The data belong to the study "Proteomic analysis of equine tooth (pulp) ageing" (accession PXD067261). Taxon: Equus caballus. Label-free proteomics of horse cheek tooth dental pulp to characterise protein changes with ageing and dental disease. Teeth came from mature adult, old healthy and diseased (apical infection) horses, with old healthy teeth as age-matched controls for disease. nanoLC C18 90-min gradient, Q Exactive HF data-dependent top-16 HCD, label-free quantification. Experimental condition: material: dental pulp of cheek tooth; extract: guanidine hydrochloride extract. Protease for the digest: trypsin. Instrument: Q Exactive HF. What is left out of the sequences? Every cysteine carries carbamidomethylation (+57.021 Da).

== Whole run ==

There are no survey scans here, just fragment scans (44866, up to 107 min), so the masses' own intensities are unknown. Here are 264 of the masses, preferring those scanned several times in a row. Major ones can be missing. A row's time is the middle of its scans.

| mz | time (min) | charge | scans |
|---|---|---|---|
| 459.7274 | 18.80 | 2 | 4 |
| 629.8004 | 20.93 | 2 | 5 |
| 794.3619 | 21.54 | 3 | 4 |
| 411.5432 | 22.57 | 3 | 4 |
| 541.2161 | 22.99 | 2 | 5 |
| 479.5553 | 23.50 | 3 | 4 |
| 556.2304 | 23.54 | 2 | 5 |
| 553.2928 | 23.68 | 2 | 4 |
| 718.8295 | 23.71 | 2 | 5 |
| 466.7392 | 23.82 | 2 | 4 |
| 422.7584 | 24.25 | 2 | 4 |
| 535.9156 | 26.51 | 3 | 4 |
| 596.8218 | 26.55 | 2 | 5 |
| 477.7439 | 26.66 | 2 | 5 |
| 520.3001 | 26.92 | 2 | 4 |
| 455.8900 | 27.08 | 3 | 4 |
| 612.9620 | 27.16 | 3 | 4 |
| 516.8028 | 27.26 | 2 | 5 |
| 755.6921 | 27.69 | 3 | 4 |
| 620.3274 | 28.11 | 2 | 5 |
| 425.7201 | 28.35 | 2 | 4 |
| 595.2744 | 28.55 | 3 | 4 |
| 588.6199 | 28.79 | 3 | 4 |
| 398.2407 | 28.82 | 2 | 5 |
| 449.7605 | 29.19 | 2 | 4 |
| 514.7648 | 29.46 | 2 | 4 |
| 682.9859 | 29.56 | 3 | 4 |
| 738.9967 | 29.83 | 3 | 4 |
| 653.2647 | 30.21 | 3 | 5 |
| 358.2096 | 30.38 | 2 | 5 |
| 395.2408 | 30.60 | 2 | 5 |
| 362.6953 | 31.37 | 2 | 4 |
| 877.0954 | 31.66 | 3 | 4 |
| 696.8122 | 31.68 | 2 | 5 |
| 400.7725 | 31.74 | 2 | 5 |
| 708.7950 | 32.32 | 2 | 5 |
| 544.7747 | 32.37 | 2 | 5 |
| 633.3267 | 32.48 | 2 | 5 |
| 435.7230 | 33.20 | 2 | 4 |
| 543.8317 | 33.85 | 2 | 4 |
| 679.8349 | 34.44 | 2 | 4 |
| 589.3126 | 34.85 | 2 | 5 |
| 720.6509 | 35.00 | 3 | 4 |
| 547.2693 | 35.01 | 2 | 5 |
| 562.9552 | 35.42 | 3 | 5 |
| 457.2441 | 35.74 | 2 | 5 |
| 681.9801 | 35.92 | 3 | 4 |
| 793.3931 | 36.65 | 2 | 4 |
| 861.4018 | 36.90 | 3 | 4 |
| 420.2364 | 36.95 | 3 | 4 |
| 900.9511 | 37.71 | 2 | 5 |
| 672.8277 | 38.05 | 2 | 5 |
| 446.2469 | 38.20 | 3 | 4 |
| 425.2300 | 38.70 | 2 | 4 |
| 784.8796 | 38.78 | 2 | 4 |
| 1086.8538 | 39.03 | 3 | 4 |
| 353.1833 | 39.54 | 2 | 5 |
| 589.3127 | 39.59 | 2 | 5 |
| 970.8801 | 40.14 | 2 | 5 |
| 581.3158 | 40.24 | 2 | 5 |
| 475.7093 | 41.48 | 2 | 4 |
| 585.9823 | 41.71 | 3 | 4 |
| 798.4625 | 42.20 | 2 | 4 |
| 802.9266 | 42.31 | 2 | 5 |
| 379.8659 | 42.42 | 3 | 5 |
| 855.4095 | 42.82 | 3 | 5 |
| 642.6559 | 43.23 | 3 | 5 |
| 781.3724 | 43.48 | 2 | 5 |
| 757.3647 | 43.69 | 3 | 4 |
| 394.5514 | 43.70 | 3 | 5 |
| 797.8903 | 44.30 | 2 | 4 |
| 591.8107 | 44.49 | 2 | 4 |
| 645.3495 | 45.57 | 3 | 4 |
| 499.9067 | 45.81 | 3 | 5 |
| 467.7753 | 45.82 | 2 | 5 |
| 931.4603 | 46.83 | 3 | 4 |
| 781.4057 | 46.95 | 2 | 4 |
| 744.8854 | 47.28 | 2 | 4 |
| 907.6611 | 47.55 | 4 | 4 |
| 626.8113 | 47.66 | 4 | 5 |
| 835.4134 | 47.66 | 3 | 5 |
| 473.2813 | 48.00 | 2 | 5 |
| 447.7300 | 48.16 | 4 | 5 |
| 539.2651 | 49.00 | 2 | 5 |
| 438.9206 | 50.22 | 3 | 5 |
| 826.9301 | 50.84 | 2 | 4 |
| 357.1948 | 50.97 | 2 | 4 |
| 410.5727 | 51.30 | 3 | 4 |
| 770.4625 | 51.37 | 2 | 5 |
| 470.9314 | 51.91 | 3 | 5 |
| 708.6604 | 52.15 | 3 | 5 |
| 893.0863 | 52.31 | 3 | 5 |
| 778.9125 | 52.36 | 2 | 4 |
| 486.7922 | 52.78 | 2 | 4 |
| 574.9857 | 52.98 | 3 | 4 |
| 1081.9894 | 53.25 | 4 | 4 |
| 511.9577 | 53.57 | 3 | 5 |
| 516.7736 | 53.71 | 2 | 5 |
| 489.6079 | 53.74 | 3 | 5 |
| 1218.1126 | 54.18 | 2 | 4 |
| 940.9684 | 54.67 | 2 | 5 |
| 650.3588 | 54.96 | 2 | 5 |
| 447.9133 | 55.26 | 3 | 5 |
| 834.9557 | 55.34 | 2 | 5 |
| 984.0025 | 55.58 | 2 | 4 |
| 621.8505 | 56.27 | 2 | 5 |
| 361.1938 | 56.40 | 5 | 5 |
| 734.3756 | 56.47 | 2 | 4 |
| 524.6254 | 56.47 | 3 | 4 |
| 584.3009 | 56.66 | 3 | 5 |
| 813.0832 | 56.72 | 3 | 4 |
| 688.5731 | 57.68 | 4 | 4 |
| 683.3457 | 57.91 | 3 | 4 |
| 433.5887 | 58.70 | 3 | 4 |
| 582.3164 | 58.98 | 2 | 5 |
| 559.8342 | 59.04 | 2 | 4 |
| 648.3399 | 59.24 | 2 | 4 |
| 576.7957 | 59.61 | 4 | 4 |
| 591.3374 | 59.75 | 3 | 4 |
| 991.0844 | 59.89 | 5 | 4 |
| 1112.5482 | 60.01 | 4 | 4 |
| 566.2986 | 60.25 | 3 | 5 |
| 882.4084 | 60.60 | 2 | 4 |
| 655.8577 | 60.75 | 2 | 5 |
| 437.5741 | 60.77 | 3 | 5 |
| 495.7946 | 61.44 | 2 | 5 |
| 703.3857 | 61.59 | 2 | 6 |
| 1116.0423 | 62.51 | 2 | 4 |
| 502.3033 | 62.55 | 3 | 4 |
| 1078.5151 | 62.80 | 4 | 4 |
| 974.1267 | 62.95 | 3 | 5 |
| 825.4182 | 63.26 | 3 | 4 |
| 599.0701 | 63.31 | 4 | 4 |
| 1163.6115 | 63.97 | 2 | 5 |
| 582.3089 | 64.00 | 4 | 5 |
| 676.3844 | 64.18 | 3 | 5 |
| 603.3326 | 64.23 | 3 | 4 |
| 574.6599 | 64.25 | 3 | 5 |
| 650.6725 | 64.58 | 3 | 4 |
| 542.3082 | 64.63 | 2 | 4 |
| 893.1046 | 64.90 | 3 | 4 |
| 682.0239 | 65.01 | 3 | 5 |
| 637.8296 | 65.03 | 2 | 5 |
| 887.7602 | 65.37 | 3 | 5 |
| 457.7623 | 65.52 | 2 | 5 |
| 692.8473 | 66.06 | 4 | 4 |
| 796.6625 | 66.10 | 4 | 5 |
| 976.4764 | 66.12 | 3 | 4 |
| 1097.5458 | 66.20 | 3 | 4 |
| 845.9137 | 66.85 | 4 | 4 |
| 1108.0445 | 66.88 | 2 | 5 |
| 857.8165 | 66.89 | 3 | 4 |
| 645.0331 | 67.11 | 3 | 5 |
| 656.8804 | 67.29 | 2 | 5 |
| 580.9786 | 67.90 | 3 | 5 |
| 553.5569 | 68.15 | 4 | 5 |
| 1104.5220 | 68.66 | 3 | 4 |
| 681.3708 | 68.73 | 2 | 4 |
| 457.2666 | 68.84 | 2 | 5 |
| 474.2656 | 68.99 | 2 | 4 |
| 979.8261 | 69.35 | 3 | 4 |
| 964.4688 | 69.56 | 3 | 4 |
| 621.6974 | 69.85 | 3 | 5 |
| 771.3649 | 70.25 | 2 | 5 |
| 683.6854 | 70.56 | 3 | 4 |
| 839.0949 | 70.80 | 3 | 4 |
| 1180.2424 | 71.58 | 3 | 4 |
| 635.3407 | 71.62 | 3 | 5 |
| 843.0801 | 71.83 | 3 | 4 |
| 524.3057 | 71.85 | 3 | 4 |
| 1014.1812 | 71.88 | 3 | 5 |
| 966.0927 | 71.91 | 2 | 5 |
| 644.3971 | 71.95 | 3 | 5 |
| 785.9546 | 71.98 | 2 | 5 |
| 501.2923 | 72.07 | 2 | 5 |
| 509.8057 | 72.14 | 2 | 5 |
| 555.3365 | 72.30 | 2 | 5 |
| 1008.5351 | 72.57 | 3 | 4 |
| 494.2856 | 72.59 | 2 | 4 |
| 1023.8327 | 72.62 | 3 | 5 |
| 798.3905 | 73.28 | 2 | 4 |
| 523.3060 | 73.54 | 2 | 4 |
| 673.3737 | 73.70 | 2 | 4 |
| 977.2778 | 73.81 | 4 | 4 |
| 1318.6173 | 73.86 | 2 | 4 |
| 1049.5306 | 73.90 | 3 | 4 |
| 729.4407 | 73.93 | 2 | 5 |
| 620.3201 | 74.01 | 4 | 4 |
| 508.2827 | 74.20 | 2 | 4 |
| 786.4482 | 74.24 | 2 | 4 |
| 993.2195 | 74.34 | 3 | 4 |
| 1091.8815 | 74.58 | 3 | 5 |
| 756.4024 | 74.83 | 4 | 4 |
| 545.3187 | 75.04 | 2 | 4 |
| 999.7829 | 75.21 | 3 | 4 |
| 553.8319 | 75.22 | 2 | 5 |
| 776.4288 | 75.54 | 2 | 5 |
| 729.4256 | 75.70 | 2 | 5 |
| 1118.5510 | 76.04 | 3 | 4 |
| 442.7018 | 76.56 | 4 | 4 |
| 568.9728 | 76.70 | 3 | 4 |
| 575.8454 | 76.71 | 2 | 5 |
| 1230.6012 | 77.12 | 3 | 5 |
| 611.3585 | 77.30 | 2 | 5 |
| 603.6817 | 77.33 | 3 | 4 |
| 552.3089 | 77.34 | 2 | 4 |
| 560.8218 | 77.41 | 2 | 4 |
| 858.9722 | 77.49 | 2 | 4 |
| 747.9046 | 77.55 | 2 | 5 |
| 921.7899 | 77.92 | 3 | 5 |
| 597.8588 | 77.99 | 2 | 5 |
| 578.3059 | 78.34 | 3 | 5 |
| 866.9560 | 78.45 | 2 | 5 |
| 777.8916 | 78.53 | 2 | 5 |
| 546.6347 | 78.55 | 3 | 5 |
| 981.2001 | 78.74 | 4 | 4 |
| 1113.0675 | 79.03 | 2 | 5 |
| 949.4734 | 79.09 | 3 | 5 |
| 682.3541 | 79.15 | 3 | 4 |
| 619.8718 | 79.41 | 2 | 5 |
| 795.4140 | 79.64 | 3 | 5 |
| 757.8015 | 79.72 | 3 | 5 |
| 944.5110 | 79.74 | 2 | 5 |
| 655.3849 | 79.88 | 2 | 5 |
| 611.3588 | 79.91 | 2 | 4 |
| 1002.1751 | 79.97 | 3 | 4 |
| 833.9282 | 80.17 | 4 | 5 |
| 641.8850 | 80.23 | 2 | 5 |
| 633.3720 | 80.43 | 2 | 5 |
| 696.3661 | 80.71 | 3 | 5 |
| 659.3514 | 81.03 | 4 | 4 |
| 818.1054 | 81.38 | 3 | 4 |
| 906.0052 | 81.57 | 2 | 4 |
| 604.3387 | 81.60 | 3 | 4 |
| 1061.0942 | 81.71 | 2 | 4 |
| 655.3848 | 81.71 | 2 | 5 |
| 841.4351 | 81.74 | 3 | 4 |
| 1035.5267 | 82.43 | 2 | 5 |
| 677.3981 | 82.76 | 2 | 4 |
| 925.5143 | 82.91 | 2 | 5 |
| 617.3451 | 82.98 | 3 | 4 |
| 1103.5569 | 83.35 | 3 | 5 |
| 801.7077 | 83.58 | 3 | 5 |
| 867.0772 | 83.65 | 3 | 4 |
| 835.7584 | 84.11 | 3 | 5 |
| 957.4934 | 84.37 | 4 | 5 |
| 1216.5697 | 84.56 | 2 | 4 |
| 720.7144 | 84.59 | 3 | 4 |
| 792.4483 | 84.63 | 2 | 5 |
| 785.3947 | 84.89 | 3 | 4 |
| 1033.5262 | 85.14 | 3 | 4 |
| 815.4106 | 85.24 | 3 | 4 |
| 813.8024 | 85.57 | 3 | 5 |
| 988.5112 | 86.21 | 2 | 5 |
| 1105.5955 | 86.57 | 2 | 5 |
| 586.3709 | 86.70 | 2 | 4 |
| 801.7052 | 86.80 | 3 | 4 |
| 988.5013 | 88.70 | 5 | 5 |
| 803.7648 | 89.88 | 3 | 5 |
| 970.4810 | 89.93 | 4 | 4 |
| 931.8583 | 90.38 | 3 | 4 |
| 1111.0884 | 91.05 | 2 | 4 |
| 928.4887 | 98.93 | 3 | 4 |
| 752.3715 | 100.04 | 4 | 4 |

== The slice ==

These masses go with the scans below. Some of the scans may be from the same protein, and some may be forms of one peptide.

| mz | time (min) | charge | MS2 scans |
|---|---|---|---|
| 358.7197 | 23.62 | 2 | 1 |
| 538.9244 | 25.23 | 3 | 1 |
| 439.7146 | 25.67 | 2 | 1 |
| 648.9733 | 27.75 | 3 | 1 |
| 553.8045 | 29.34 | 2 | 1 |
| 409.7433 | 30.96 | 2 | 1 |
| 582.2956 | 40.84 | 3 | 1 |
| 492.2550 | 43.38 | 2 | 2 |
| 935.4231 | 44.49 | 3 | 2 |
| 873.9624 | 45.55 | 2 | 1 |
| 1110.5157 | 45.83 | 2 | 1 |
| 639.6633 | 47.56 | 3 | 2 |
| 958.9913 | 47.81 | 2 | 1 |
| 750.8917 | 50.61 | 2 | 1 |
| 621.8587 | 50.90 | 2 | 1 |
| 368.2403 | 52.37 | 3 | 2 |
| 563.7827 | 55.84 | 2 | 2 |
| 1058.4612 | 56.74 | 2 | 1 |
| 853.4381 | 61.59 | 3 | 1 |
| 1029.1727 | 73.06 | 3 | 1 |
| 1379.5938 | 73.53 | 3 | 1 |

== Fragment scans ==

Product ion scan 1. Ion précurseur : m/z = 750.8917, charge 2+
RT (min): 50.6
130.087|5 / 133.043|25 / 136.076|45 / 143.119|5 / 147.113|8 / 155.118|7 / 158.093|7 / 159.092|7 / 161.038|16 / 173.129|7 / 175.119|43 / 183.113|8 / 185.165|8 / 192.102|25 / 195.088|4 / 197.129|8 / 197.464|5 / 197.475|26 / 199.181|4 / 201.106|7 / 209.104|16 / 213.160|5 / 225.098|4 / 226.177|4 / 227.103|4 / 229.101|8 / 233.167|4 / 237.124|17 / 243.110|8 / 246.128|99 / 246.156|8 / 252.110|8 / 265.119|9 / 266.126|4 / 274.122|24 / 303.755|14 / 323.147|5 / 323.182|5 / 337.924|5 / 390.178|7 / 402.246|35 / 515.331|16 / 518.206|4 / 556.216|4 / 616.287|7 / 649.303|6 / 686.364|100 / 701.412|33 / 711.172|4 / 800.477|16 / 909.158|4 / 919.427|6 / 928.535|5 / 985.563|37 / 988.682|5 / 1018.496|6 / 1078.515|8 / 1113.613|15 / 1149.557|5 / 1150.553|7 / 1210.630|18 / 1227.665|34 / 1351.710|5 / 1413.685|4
Fragment assignments: y1 +R at 175.119; y4 +GGI at 402.246; y5 +I at 515.331; y6 +W at 701.412; y7 +V at 800.477; y8 +Q at 928.535; y9 +G at 985.563; y10 +Q at 1113.613; y11 +N at 1227.665; b2 +CI at 274.122; y1-NH3 at 158.093; y11-NH3 at 1210.630; b5-NH3 at 556.216; a1 at 133.043; a2 at 246.128; int NQ at 243.110; Imm-W at 159.092
Putative IDs:
#1 CINQGQVWIGGIR, very high
Source protein: C-type lectin domain-containing protein (LOC100066745, A0A3Q2LJ72)

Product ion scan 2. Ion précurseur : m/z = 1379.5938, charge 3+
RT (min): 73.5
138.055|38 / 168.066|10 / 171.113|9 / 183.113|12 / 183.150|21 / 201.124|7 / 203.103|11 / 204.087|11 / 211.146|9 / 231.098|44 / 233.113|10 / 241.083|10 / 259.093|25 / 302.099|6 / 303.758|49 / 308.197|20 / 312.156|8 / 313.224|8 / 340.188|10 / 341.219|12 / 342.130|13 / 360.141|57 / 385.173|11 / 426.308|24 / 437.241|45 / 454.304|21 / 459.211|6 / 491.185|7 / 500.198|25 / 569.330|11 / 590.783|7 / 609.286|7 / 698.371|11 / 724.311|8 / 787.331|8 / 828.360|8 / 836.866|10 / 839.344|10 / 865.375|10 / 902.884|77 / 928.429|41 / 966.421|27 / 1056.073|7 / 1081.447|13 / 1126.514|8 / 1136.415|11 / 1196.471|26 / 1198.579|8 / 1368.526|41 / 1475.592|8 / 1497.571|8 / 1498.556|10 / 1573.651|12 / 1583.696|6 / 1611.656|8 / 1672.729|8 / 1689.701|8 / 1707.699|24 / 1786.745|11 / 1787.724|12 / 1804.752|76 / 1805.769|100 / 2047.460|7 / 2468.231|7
Fragment assignments: y2 +VD at 233.113; y7 at 865.375; y8 +T at 966.421; y9 +D at 1081.447; y10 +D at 1196.471; y12 +GD at 1368.526; y13 +E at 1497.571; y15 +PL at 1707.699; y16 +P at 1804.752; y16 2+ at 902.884; b2 +LG at 171.113; b4 +LG at 341.219; b5 +I at 454.304; b6 +D at 569.330; b7 +E at 698.371; b9 +DD at 928.429; b17 at 1672.729; y15-H2O at 1689.701; y16-H2O at 1786.745; y16-NH3 at 1787.724; a4 at 313.224; a5 at 426.308; int ADD at 302.099; int PPL at 308.197; int PLE at 340.188; int TEE-H2O at 342.130; int TEE at 360.141; int DPTA at 385.173; int PPLE at 437.241; int VTEE at 459.211; int TEEM at 491.185; int PTADD at 500.198; int PPLEGD at 609.286; y16 M+1 at 1805.769
Putative IDs:
#1 LGLGIDEDDPTADDSSAAVTEEMPPLEGDDDTSRMEEVD, high
Source protein: Heat shock protein HSP 90-alpha (HSP90AA1, Q9GKX7)

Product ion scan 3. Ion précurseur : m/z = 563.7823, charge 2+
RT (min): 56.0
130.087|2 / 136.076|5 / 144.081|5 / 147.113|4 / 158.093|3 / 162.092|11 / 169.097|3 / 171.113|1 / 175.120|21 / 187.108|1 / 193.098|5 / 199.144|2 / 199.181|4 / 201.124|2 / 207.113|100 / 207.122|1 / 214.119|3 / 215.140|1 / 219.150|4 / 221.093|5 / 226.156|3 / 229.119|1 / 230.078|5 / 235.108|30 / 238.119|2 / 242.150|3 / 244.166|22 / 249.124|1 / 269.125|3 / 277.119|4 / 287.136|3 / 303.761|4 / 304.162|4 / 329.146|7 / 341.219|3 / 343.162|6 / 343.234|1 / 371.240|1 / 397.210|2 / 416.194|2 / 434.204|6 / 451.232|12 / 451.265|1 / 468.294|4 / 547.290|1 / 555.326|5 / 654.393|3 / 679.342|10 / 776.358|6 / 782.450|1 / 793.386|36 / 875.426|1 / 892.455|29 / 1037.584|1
Fragment assignments: y1 +R at 175.120; y2 +E at 304.162; y3 +F at 451.232; y5 +DI at 679.342; y6 +N at 793.386; y7 +V at 892.455; b2 +SF at 235.108; y1-NH3 at 158.093; y2-NH3 at 287.136; y3-NH3 at 434.204; y4-NH3 at 547.290; y6-NH3 at 776.358; y7-NH3 at 875.426; a2 at 207.113; int DI-CO at 201.124; int VN at 214.119; int DI at 229.119; int ND at 230.078; int FE-CO at 249.124; int FE at 277.119; int VND at 329.146; int NDI at 343.162
Putative IDs:
#1 SFVNDIFER, very high
Source protein: Histone H2B (H2AC8, A0A9L0R2L2)

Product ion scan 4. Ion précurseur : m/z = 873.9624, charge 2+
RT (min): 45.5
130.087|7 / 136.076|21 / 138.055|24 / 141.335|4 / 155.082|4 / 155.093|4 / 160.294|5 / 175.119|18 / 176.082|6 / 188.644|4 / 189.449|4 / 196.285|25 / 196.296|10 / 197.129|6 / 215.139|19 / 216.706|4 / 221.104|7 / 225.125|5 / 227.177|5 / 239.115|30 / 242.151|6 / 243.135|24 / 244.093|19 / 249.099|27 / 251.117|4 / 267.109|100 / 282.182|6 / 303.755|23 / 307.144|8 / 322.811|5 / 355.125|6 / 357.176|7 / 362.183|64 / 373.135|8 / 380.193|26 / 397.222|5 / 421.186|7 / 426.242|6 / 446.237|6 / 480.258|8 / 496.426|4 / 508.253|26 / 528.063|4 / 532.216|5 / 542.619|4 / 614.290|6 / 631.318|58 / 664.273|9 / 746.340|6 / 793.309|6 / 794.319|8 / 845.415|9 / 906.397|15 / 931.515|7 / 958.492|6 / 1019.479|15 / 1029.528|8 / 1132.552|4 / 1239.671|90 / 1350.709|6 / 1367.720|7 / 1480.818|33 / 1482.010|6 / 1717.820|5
Fragment assignments: y1 +R at 175.119; y4 +PSS at 446.237; y6 +QG at 631.318; y7 +D at 746.340; y8 +V at 845.415; y9 +I at 958.492; y10 +A at 1029.528; y12 +PL at 1239.671; y13 +Q at 1367.720; y14 +L at 1480.818; b2 +HE at 267.109; b3 +L at 380.193; b4 +Q at 508.253; y6-NH3 at 614.290; y13-NH3 at 1350.709; b2-H2O at 249.099; b3-H2O at 362.183; a2 at 239.115; a4 at 480.258; int GP at 155.082; int LQ at 242.151; int DQ at 244.093; int PLA at 282.182
Putative IDs:
#1 HELQPLAIVDQGPSSR, very high
Source protein: Gap junction protein (GJA1, F6SK35)
Likely also present: LEEDQIILEDQNCK (2+), giving b2 at 243.135; y2 at 307.144; y3 at 421.186; y5 at 664.273; y7 at 906.397; y8 at 1019.479

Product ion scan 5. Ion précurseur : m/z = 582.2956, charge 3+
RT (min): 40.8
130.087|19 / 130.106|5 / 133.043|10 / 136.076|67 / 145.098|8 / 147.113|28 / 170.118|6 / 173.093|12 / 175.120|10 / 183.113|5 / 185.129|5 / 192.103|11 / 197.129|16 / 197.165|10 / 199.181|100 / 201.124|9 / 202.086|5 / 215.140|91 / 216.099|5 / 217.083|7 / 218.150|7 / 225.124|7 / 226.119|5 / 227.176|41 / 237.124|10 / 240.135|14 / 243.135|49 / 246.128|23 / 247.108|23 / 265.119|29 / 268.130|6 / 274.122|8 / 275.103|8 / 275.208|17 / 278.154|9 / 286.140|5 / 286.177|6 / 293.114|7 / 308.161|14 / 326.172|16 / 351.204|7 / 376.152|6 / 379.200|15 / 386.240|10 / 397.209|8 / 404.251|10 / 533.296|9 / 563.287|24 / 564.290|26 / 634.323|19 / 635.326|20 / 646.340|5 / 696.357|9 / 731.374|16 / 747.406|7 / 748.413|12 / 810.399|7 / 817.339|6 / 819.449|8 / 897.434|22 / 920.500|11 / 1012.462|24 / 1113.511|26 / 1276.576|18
Fragment assignments: y1 +K at 147.113; y2 +K at 275.208; y3 +E at 404.251; y4 +E at 533.296; y5 +Y at 696.357; y6 +N at 810.399; y7 +S at 897.434; y8 +D at 1012.462; y9 +T at 1113.511; y10 +Y at 1276.576; b2 +LL at 227.176; y1-NH3 at 130.087; y3-H2O at 386.240; a2 at 199.181; Imm-Y at 136.076
Putative IDs:
#1 LLLEYTDSNYEEKK, very high
Source protein: Glutathione S-transferase (A0A3Q2I9R9)
Likely also present: EITALAPSTMK (2+), giving b2 at 243.135; y2 at 278.154; y3 at 379.200; y5 at 563.287; y6 at 634.323; y7 at 747.406

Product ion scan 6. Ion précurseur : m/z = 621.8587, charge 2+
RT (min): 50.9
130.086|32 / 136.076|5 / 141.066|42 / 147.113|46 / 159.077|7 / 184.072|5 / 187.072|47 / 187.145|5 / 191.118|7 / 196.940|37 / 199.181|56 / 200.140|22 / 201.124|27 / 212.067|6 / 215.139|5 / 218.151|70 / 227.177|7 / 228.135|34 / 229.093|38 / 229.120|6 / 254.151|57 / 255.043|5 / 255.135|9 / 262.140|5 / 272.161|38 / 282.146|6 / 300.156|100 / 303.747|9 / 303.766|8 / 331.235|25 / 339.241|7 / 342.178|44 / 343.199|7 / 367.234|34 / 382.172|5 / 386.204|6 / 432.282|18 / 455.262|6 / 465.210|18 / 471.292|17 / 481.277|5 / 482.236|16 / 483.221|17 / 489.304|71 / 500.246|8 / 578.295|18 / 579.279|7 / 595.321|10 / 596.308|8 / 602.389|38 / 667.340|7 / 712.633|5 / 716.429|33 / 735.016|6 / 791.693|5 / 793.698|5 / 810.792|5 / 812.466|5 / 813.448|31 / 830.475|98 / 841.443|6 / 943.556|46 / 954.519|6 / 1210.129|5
Fragment assignments: y1 +K at 147.113; y2 +A at 218.151; y3 +I at 331.235; y4 +T at 432.282; y5 +G at 489.304; y6 +L at 602.389; y7 +N at 716.429; y8 +N at 830.475; y9 +I at 943.556; b2 +AD at 187.072; b3 +L at 300.156; y1-NH3 at 130.086; y2-H2O at 200.140; y2-NH3 at 201.124; y5-H2O at 471.292; y8-H2O at 812.466; y8-NH3 at 813.448; b3-H2O at 282.146; a2 at 159.077; a3 at 272.161; int TI-CO at 187.145; int LI-CO at 199.181; int TI at 215.139; int LI at 227.177; int IN at 228.135; int NN at 229.093; int DL at 229.120; int INN at 342.178; int GTIA at 343.199; int NLGT at 386.204; int LINN at 455.262
Putative IDs:
#1 ADLINNLGTIAK, very high
Source protein: Heat shock protein HSP 90-alpha (HSP90AA1, Q9GKX7) (or a close relative)

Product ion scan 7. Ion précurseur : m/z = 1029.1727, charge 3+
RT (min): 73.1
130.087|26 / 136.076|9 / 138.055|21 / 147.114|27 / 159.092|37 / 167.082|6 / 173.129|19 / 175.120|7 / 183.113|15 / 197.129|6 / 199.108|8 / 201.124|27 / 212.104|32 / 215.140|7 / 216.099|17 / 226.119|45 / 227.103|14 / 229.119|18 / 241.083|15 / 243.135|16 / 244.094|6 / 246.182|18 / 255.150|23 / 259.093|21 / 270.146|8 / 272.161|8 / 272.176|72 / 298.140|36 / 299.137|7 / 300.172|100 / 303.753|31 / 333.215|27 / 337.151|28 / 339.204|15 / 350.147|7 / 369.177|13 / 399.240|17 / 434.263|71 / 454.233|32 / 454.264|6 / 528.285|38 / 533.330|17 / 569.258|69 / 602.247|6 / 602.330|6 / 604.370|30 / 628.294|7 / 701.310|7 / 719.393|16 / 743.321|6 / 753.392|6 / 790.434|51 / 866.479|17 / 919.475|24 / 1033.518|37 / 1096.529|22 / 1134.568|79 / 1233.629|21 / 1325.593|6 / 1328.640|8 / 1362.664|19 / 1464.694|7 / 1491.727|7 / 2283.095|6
Fragment assignments: y1 +K at 147.114; y2 +V at 246.182; y3 +S at 333.215; y4 +T at 434.263; y5 +V at 533.330; y6 +A at 604.370; y7 +D at 719.393; y8 +A at 790.434; y9 +E at 919.475; y10 +N at 1033.518; y11 +T at 1134.568; y12 +V at 1233.629; y13 +E at 1362.664; y14 +E at 1491.727; b2 +WL at 300.172; b3 +V at 399.240; b4 +E at 528.285; b6 +PQ at 753.392; b7 +I at 866.479; b9 +DD at 1096.529; y1-NH3 at 130.087; a2 at 272.176; int SL-CO at 173.129; int SL-H2O at 183.113; int EP-CO at 199.108; int SL at 201.124; int PN at 212.104; int LE-CO at 215.140; int TN at 216.099; int PQ at 226.119; int EP at 227.103; int VE at 229.119; int EE-H2O at 241.083; int LE at 243.135; int NE at 244.094; int EE at 259.093; int AVT at 272.161; int PNS at 299.137; int PQI at 339.204; int VEPQ at 454.233; int PQIDD at 569.258; int PNSSLE at 628.294; Imm-W at 159.092
Putative IDs:
#1 WLVEPQIDDPNSSLEEVTNEADAVTSVK, very high
Source protein: Endonuclease domain containing 1 (ENDOD1, F6RVV9)

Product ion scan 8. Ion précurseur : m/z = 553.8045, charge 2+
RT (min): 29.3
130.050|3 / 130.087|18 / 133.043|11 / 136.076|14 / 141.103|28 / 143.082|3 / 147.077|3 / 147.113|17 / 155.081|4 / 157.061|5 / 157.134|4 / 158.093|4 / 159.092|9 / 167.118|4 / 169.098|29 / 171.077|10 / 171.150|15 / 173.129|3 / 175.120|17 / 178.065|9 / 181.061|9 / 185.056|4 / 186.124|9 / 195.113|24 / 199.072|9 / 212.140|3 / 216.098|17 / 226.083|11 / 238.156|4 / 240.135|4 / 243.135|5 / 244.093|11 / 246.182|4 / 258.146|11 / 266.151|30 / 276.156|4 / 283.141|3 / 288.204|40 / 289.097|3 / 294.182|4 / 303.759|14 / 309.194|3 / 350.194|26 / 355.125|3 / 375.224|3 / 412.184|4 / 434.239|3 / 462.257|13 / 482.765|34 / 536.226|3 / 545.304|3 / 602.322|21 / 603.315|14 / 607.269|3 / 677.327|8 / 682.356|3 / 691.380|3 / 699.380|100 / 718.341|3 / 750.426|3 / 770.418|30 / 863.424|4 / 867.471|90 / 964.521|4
Fragment assignments: y1 +R at 175.120; y2 +L at 288.204; y5 +GAE at 545.304; y6 +G at 602.322; y7 +P at 699.380; y7 2+ at 350.194; y8 +A at 770.418; y9 +P at 867.471; y9 2+ at 434.239; y10 +P at 964.521; y10 2+ at 482.765; b2 +AA at 143.082; b3 +P at 240.135; y1-NH3 at 158.093; y7-NH3 at 682.356; a3 at 212.140; int AP-CO at 141.103; int PG at 155.081; int PP-CO at 167.118; int AP at 169.098; int PP at 195.113; int EL at 243.135; int APP at 266.151; int APGG at 283.141; int PGGAE at 412.184
Putative IDs:
#1 AAPPAPGGAELR, very high
Source protein: Endonuclease domain containing 1 (ENDOD1, F6RVV9)

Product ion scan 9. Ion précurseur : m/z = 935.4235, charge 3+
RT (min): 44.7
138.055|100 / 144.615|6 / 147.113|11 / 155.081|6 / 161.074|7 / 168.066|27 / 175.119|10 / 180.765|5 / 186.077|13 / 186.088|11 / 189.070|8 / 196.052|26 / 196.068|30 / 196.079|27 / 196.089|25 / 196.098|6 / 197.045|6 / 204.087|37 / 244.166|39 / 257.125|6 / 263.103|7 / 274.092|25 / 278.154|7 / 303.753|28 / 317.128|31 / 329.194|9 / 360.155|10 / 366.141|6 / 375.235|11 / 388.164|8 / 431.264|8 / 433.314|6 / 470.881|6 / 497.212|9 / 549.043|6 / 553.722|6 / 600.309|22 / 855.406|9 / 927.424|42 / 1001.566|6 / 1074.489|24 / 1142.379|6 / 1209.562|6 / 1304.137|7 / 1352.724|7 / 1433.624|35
Fragment assignments: y1 +K at 147.113; y2 +P at 244.166; y5 +NQN at 600.309; y8 +PDD at 927.424; y9 +F at 1074.489; y12 +PFD at 1433.624; b2 +MG at 189.070; b3 +Q at 317.128; b4 +A at 388.164; a2 at 161.074; int GQA at 257.125; int PFD at 360.155
Putative IDs:
#1 MGQAGSTISNSHAQPFDFPDDNQNPK isolated at M+1, high
Source protein: Gap junction protein (GJA1, F6SK35)

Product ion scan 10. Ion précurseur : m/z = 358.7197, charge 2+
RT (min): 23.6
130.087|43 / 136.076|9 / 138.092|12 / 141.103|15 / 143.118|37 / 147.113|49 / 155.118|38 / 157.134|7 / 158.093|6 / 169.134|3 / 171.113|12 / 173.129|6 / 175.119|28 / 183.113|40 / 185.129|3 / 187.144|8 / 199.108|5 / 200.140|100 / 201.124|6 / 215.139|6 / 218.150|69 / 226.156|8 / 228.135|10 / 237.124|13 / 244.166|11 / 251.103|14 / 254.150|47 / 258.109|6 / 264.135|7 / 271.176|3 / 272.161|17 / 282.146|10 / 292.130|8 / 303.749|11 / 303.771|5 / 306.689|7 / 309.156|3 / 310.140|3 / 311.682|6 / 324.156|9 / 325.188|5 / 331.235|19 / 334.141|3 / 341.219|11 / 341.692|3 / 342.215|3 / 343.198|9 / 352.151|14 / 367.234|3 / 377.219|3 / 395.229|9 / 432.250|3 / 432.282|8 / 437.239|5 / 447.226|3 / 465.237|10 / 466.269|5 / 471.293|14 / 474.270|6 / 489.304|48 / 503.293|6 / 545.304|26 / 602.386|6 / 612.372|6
Compared with scan 6, the neutral mass is about 526.28 Da lighter. The peaks in common include scan 6's y1, y2, y3, y4, y5 and y6.
Fragment assignments: y1 +K at 147.113; y2 +A at 218.150; y3 +I at 331.235; y4 +T at 432.282; y5 +G at 489.304; y6 +L at 602.386; b2 +NL at 228.135; y1-NH3 at 130.087; y2-NH3 at 201.124; y5-H2O at 471.293; a2 at 200.140; int LG-CO at 143.118; int IA-CO at 157.134; int LG at 171.113; int IA at 185.129; int TI-CO at 187.144; int TI at 215.139; int LGT-H2O at 254.150; int LGT at 272.161; int GTIA at 343.198
Putative IDs:
#1 NLGTIAK, very high
Source protein: Heat shock protein HSP 90-alpha (HSP90AA1, Q9GKX7) (or a close relative)

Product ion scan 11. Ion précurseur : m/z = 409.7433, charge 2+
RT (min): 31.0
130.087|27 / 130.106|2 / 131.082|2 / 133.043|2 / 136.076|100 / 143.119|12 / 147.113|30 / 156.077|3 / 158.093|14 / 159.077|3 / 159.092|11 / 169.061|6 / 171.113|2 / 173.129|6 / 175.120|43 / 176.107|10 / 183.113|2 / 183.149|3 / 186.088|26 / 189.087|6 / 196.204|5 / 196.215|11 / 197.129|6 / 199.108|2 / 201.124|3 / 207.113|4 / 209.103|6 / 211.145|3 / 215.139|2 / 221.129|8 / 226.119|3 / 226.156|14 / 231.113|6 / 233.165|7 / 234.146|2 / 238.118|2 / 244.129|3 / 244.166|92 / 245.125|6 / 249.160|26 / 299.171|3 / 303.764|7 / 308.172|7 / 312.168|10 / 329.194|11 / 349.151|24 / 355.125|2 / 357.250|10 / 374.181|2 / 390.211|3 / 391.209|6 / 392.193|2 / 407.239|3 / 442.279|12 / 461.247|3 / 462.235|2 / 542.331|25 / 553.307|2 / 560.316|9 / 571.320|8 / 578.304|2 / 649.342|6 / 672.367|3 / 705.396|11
Fragment assignments: no assignments
Putative IDs: unassigned

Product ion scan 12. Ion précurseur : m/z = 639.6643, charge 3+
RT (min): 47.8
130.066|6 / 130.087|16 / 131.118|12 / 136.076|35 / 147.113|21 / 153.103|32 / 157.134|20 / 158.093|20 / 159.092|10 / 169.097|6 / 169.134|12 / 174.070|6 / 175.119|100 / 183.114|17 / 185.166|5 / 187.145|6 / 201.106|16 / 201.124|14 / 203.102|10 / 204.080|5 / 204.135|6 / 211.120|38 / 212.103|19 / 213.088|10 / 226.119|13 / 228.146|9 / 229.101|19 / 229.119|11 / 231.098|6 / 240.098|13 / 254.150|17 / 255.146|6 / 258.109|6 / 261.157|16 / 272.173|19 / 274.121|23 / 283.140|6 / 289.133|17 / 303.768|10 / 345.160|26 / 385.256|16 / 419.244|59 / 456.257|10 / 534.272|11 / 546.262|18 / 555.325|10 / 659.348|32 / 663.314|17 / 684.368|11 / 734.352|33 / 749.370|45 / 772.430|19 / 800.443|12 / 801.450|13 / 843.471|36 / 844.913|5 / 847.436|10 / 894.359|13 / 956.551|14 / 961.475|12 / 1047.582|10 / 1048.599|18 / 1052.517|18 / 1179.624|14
Fragment assignments: y1 +R at 175.119; y4 +QNE at 546.262; y5 +L at 659.348; y6 +I at 772.430; y7 +A at 843.471; y8 +I at 956.551; b2 +EQ at 258.109; y1-NH3 at 158.093; b2-H2O at 240.098
Putative IDs:
#1 EQLNSSNSTIAILQNER, high
Source protein: General vesicular transport factor p115 (USO1, A0A3Q2HND6)
Likely also present: ARVEVERDNLAEDIMR (3+), giving b2 at 228.146; y3 at 419.244; b4 at 456.257; y4 at 534.272; b5 at 555.325; y5 at 663.314; b6 at 684.368; y6 at 734.352; y7 at 847.436; y8 at 961.475

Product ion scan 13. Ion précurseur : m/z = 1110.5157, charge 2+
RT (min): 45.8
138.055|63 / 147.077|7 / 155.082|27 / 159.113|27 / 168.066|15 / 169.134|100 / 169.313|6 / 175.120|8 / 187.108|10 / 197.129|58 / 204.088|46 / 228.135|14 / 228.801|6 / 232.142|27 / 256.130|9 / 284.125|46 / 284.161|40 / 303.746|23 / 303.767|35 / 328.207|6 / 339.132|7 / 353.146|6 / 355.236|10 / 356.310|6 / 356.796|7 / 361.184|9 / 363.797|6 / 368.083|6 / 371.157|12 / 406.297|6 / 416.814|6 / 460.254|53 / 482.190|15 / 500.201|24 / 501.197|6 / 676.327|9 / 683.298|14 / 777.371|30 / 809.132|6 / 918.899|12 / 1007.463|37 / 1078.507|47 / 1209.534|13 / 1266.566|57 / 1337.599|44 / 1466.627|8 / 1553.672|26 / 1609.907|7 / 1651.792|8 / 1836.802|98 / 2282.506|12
Fragment assignments: y1 +R at 175.120; y2 +G at 232.142; y3 +E at 361.184; y4 +V at 460.254; y6 +TD at 676.327; y7 +T at 777.371; y9 +TE at 1007.463; y10 +A at 1078.507; y11 +M at 1209.534; y12 +G at 1266.566; y13 +A at 1337.599; y14 +E at 1466.627; y15 +S at 1553.672; y18 +PGE at 1836.802; y18 2+ at 918.899; b2 +SV at 187.108; b3 +P at 284.161; a2 at 159.113; int PG at 155.082; int VP-CO at 169.134; int VP at 197.129; int PGE at 284.125; int PGES at 371.157; int PGESE at 500.201
Putative IDs:
#1 SVPVPGESEAGMATETTDVEGR isolated at M+1, very high
Source protein: General vesicular transport factor p115 (USO1, A0A3Q2HND6)

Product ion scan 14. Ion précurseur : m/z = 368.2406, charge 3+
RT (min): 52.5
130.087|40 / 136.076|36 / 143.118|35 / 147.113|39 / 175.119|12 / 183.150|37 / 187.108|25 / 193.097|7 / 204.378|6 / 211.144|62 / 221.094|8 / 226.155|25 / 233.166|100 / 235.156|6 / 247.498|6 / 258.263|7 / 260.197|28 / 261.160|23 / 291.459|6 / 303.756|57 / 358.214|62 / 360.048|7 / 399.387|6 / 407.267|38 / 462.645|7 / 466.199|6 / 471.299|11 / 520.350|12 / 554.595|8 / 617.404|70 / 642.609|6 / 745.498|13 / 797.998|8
Fragment assignments: y1 +K at 147.113; y2 +L at 260.197; y3 +F at 407.267; y4 +L at 520.350; y5 +P at 617.404; y6 +K at 745.498; b2 +FL at 261.160; b3 +P at 358.214; y1-NH3 at 130.087; a2 at 233.166; int LP-CO at 183.150; int LP at 211.144; int PK at 226.155; int PLFL at 471.299
Putative IDs:
#1 FLPKPLFLK, very high
Source protein: Glutathione S-transferase (A0A3Q2I9R9)

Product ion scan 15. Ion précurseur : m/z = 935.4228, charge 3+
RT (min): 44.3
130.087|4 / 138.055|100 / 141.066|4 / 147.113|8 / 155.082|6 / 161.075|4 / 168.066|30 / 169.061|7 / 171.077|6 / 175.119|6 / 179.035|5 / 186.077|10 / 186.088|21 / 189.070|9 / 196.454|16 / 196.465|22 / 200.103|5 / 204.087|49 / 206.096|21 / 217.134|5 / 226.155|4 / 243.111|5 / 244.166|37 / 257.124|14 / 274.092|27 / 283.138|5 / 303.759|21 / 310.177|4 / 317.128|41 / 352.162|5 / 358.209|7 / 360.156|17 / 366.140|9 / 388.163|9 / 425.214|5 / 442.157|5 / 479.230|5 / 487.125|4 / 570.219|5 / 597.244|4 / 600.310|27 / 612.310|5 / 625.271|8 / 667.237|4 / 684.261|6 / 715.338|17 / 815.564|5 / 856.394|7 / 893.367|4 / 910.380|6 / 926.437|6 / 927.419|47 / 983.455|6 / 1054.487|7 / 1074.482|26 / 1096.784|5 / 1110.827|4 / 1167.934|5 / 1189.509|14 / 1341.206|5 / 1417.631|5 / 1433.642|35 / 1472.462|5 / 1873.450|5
Fragment assignments: y1 +K at 147.113; y2 +P at 244.166; y3 +N at 358.209; y5 +NQ at 600.310; y6 +D at 715.338; y8 +PD at 927.419; y9 +F at 1074.482; y10 +D at 1189.509; y12 +PF at 1433.642; b2 +MG at 189.070; b3 +Q at 317.128; b4 +A at 388.163; y1-NH3 at 130.087; y2-H2O at 226.155; a2 at 161.075; int GQA at 257.124; int PFD at 360.156; int PDDN at 442.157; int PDDNQ at 570.219; int PDDNQN at 684.261
Putative IDs:
#1 MGQAGSTISNSHAQPFDFPDDNQNPK isolated at M+1, high
Source protein: Gap junction protein (GJA1, F6SK35)

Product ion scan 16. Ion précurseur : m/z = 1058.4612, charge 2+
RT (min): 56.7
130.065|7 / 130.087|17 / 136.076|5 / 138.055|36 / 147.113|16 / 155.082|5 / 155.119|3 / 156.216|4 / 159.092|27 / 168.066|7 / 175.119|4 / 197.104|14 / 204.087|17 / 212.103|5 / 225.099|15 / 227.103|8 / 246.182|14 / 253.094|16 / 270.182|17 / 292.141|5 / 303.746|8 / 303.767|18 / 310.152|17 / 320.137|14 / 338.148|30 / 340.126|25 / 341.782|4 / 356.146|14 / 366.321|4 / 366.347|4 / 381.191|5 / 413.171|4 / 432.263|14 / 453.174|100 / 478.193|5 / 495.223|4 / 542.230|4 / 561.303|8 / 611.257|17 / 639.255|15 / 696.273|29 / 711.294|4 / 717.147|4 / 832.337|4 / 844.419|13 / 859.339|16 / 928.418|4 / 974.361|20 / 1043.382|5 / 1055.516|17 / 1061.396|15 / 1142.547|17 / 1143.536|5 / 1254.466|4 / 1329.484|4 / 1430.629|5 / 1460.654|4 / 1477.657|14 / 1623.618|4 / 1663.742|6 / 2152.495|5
Fragment assignments: y1 +K at 147.113; y2 +V at 246.182; y3 +W at 432.263; y4 +E at 561.303; y7 +GPE at 844.419; y9 +PN at 1055.516; y10 +S at 1142.547; y13 +GYD at 1477.657; y14 +W at 1663.742; b3 +(ac)-ASH at 338.148; b4 +D at 453.174; b5 +W at 639.255; b6 +G at 696.273; b7 +Y at 859.339; b8 +D at 974.361; b9 +S at 1061.396; y1-NH3 at 130.087; b3-H2O at 320.137; b9-H2O at 1043.382; a3 at 310.152; a5 at 611.257; int GP at 155.082; int SH-CO at 197.104; int PN at 212.103; int SH at 225.099; int PE at 227.103; int HD at 253.094; int SHD at 340.126; int PEE at 356.146; int PNGPE at 495.223; Imm-Y at 136.076; Imm-W at 159.092
Putative IDs:
#1 (ac)-ASHDWGYDSPNGPEEWVK, very high
Source protein: a variant or close relative of Carbonic anhydrase 1 (CA1, P00917)

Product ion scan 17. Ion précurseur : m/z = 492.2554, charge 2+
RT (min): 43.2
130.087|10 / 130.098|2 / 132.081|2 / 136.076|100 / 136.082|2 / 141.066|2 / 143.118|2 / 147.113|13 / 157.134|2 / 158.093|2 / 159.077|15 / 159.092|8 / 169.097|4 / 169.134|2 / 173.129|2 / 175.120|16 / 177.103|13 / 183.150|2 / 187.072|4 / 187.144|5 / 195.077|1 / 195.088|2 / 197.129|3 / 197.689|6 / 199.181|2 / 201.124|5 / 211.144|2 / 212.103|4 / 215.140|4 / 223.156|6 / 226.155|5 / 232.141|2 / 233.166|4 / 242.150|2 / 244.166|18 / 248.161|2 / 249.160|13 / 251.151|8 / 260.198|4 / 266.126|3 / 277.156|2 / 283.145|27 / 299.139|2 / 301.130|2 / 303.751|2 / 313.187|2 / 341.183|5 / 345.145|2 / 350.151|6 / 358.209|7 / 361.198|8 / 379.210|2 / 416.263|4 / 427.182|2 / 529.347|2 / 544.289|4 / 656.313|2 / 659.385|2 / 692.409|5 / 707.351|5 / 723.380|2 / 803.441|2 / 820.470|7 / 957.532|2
Fragment assignments: y1 +K at 147.113; y2 +P at 244.166; y3 +N at 358.209; y4 +W at 544.289; y5 +Y at 707.351; b2 +LY at 277.156; y1-NH3 at 130.087; y2-H2O at 226.155; y3-NH3 at 341.183; a2 at 249.160; int NP at 212.103; int WN at 301.130; int YW at 350.151; Imm-Y at 136.076; Imm-W at 159.092
Putative IDs:
#1 LYYWNPK, very high
Source protein: Cytoplasmic aconitate hydratase (ACO1, A0A9L0STE1)

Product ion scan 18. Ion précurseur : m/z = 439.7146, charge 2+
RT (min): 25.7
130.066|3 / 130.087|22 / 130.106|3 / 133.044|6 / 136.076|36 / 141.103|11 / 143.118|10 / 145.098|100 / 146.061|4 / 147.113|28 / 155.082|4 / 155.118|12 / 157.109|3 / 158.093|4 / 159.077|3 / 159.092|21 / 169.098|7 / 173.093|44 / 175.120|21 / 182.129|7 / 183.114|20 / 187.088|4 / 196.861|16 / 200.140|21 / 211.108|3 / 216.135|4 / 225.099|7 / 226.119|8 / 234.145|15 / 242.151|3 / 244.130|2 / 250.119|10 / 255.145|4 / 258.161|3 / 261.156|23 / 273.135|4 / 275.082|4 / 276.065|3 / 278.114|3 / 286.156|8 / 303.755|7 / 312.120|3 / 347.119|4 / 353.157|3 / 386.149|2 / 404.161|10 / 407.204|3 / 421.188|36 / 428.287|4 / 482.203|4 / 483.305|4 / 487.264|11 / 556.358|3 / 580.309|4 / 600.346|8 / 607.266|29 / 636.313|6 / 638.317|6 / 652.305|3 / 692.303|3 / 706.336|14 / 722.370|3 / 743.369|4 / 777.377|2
Fragment assignments: y1 +K at 147.113; y2 +N at 261.156; y3 +C at 421.188; y4 +W at 607.266; y5 +V at 706.336; y6 +A at 777.377; b2 +TA at 173.093; y1-NH3 at 130.087; y2-NH3 at 244.130; y3-NH3 at 404.161; b2-H2O at 155.082; a2 at 145.098; int VW-CO at 258.161; int CN at 275.082; int VW at 286.156; int WC at 347.119; Imm-C(cam) at 133.044; Imm-W at 159.092
Putative IDs:
#1 TAVWCNK, very high
Source protein: Glutathione S-transferase (A0A3Q2I9R9)

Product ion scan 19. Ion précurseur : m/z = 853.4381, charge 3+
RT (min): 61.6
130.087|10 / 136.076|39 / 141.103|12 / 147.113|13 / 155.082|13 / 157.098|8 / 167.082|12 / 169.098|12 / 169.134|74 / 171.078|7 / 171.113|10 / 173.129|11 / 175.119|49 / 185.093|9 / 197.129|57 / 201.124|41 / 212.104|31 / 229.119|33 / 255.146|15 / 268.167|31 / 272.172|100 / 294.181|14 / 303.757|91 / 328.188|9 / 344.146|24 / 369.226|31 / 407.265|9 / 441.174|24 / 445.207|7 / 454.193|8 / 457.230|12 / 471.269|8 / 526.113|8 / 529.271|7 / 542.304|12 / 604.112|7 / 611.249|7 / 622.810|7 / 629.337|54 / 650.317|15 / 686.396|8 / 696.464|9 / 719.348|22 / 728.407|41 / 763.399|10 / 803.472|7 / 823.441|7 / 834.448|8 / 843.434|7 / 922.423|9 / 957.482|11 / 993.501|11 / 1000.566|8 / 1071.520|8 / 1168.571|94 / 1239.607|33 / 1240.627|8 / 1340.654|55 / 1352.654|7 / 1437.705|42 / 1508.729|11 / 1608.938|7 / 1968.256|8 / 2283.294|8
Fragment assignments: y1 +R at 175.119; y2 +P at 272.172; y4 +AQ at 471.269; y5 +A at 542.304; y6 +S at 629.337; y7 +V at 728.407; y8 +D at 843.434; y9 +N at 957.482; y10 +N at 1071.520; y11 +P at 1168.571; y12 +A at 1239.607; y16 2+ at 823.441; b2 +LD at 229.119; b4 +LD at 457.230; y2-NH3 at 255.146; a2 at 201.124; int PPV at 294.181; int LDV at 328.188; int DLD at 344.146; int PPVL at 407.265; int PNND at 441.174; int PDSGP at 454.193
Putative IDs:
#1 LDLDVPDSGPPVLAPNNDVSAAQPR isolated at M+1, very high
Source protein: Pleckstrin homology domain containing O2 (PLEKHO2, A0A3Q2I1Y0)

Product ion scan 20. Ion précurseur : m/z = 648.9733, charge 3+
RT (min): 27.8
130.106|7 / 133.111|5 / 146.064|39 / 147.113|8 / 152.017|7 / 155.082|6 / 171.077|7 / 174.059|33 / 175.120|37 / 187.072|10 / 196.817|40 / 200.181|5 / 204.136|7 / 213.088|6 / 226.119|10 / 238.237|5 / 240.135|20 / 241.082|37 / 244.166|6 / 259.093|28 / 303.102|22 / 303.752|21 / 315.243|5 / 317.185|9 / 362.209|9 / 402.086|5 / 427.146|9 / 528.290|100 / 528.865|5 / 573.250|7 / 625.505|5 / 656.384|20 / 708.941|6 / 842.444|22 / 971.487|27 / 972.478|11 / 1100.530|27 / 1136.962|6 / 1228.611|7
Fragment assignments: y1 +R at 175.120; y5 at 528.290; y6 +K at 656.384; y8 +GE at 842.444; y9 +E at 971.487; y10 +E at 1100.530; y11 +K at 1228.611; b1 +(ac)-M at 174.059; b2 +E at 303.102; a1 at 146.064; int EG at 187.072; int PQ at 226.119; int EE-H2O at 241.082; int EE at 259.093
Putative IDs:
#1 (ac)-MEEEGVKEEGEKPQGAR, very high
Source protein: Pleckstrin homology domain containing O2 (PLEKHO2, A0A3Q2I1Y0)

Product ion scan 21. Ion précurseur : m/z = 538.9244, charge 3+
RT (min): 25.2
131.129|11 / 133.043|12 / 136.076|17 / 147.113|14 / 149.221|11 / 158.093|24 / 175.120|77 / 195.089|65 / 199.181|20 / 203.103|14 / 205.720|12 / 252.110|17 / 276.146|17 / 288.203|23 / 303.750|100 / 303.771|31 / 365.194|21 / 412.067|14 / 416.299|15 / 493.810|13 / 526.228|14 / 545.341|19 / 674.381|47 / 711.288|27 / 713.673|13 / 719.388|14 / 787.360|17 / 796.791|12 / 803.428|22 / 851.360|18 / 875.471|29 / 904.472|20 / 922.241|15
Fragment assignments: y1 +R at 175.120; y2 +I at 288.203; y3 +K at 416.299; y4 +E at 545.341; y5 +E at 674.381; y6 +E at 803.428; y7 +T at 904.472; b2 +HN at 252.110; b3 +L at 365.194; b6 +CGE at 711.288; y1-NH3 at 158.093; Imm-C(cam) at 133.043
Putative IDs:
#1 HNLCGETEEEKIR, very high
Source protein: Glutathione S-transferase (A0A3Q2I9R9)

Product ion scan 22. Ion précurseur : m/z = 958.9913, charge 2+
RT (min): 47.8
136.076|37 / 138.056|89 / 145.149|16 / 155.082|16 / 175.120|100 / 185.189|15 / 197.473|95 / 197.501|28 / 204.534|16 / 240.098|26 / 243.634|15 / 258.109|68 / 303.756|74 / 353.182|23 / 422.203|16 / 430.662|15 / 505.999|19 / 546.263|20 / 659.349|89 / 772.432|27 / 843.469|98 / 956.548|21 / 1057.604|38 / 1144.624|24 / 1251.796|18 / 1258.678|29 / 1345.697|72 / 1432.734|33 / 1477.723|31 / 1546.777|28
Same neutral mass as scan 12, at another charge and at about the same time. Shared peaks include scan 12's b2, y1, y4, y5, y6, y7 and y8.
Fragment assignments: y1 +R at 175.120; y4 +QNE at 546.263; y5 +L at 659.349; y6 +I at 772.432; y7 +A at 843.469; y8 +I at 956.548; y9 +T at 1057.604; y10 +S at 1144.624; y11 +N at 1258.678; y12 +S at 1345.697; y13 +S at 1432.734; y14 +N at 1546.777; b2 +EQ at 258.109; b2-H2O at 240.098; b3-H2O at 353.182
Putative IDs:
#1 EQLNSSNSTIAILQNER, very high
Source protein: General vesicular transport factor p115 (USO1, A0A3Q2HND6)

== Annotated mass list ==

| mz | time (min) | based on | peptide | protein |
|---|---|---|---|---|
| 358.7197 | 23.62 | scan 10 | NLGTIAK | HSP90AA1 (or a close relative) |
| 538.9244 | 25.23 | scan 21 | HNLCGETEEEKIR | Glutathione S-transferase (A0A3Q2I9R9) |
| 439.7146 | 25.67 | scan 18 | TAVWCNK | Glutathione S-transferase (A0A3Q2I9R9) |
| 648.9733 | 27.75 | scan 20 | (ac)-MEEEGVKEEGEKPQGAR | PLEKHO2 |
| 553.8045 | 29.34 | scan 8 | AAPPAPGGAELR | ENDOD1 |
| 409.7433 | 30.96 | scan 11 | unlabelled | - |
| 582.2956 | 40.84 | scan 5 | LLLEYTDSNYEEKK | Glutathione S-transferase (A0A3Q2I9R9) |
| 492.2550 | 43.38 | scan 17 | LYYWNPK | ACO1 |
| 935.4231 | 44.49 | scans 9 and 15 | MGQAGSTISNSHAQPFDFPDDNQNPK isolated at M+1 | GJA1 |
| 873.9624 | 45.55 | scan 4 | HELQPLAIVDQGPSSR | GJA1 |
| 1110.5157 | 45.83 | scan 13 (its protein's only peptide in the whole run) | SVPVPGESEAGMATETTDVEGR isolated at M+1 | USO1 (rests on one peptide) |
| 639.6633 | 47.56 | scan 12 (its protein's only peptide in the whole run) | EQLNSSNSTIAILQNER | USO1 (rests on one peptide) |
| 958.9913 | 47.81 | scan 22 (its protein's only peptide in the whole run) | EQLNSSNSTIAILQNER | USO1 (rests on one peptide) |
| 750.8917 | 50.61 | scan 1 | CINQGQVWIGGIR | C-type lectin domain-containing protein (A0A3Q2LJ72) |
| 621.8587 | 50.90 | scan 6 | ADLINNLGTIAK | HSP90AA1 (or a close relative) |
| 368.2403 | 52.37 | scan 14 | FLPKPLFLK | Glutathione S-transferase (A0A3Q2I9R9) |
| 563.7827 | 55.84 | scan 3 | SFVNDIFER | H2AC8 |
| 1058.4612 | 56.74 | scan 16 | (ac)-ASHDWGYDSPNGPEEWVK | a variant or close relative of CA1 |
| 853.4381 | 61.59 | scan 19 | LDLDVPDSGPPVLAPNNDVSAAQPR isolated at M+1 | PLEKHO2 |
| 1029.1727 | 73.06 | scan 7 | WLVEPQIDDPNSSLEEVTNEADAVTSVK | ENDOD1 |
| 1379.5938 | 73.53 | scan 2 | LGLGIDEDDPTADDSSAAVTEEMPPLEGDDDTSRMEEVD | HSP90AA1 |

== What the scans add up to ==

- Scans 2, 6 and 10: 3 peptides of Heat shock protein HSP 90-alpha (HSP90AA1, Q9GKX7). These scans cover residues 101-112 and 695-733 of its 733 residues. 2 of the peptides could also come from a close relative.
- Scans 4, 9 and 15: 2 peptides of Gap junction protein (GJA1, F6SK35). These scans cover residues 320-345 and 351-366 of its 382 residues.
- Scans 5, 14, 18 and 21: 4 peptides of Glutathione S-transferase (A0A3Q2I9R9). These scans cover residues 19-32, 200-212 and 319-334 of its 334 residues.
- Scans 7 and 8: 2 peptides of Endonuclease domain containing 1 (ENDOD1, F6RVV9). These scans cover residues 83-122 of its 500 residues.
- Scans 12, 13 and 22: 2 peptides of General vesicular transport factor p115 (USO1, A0A3Q2HND6). These scans cover residues 840-861 and 888-904 of its 974 residues.
- Scans 19 and 20: 2 peptides of Pleckstrin homology domain containing O2 (PLEKHO2, A0A3Q2I1Y0). These scans cover residues 1-17 and 173-197 of its 499 residues.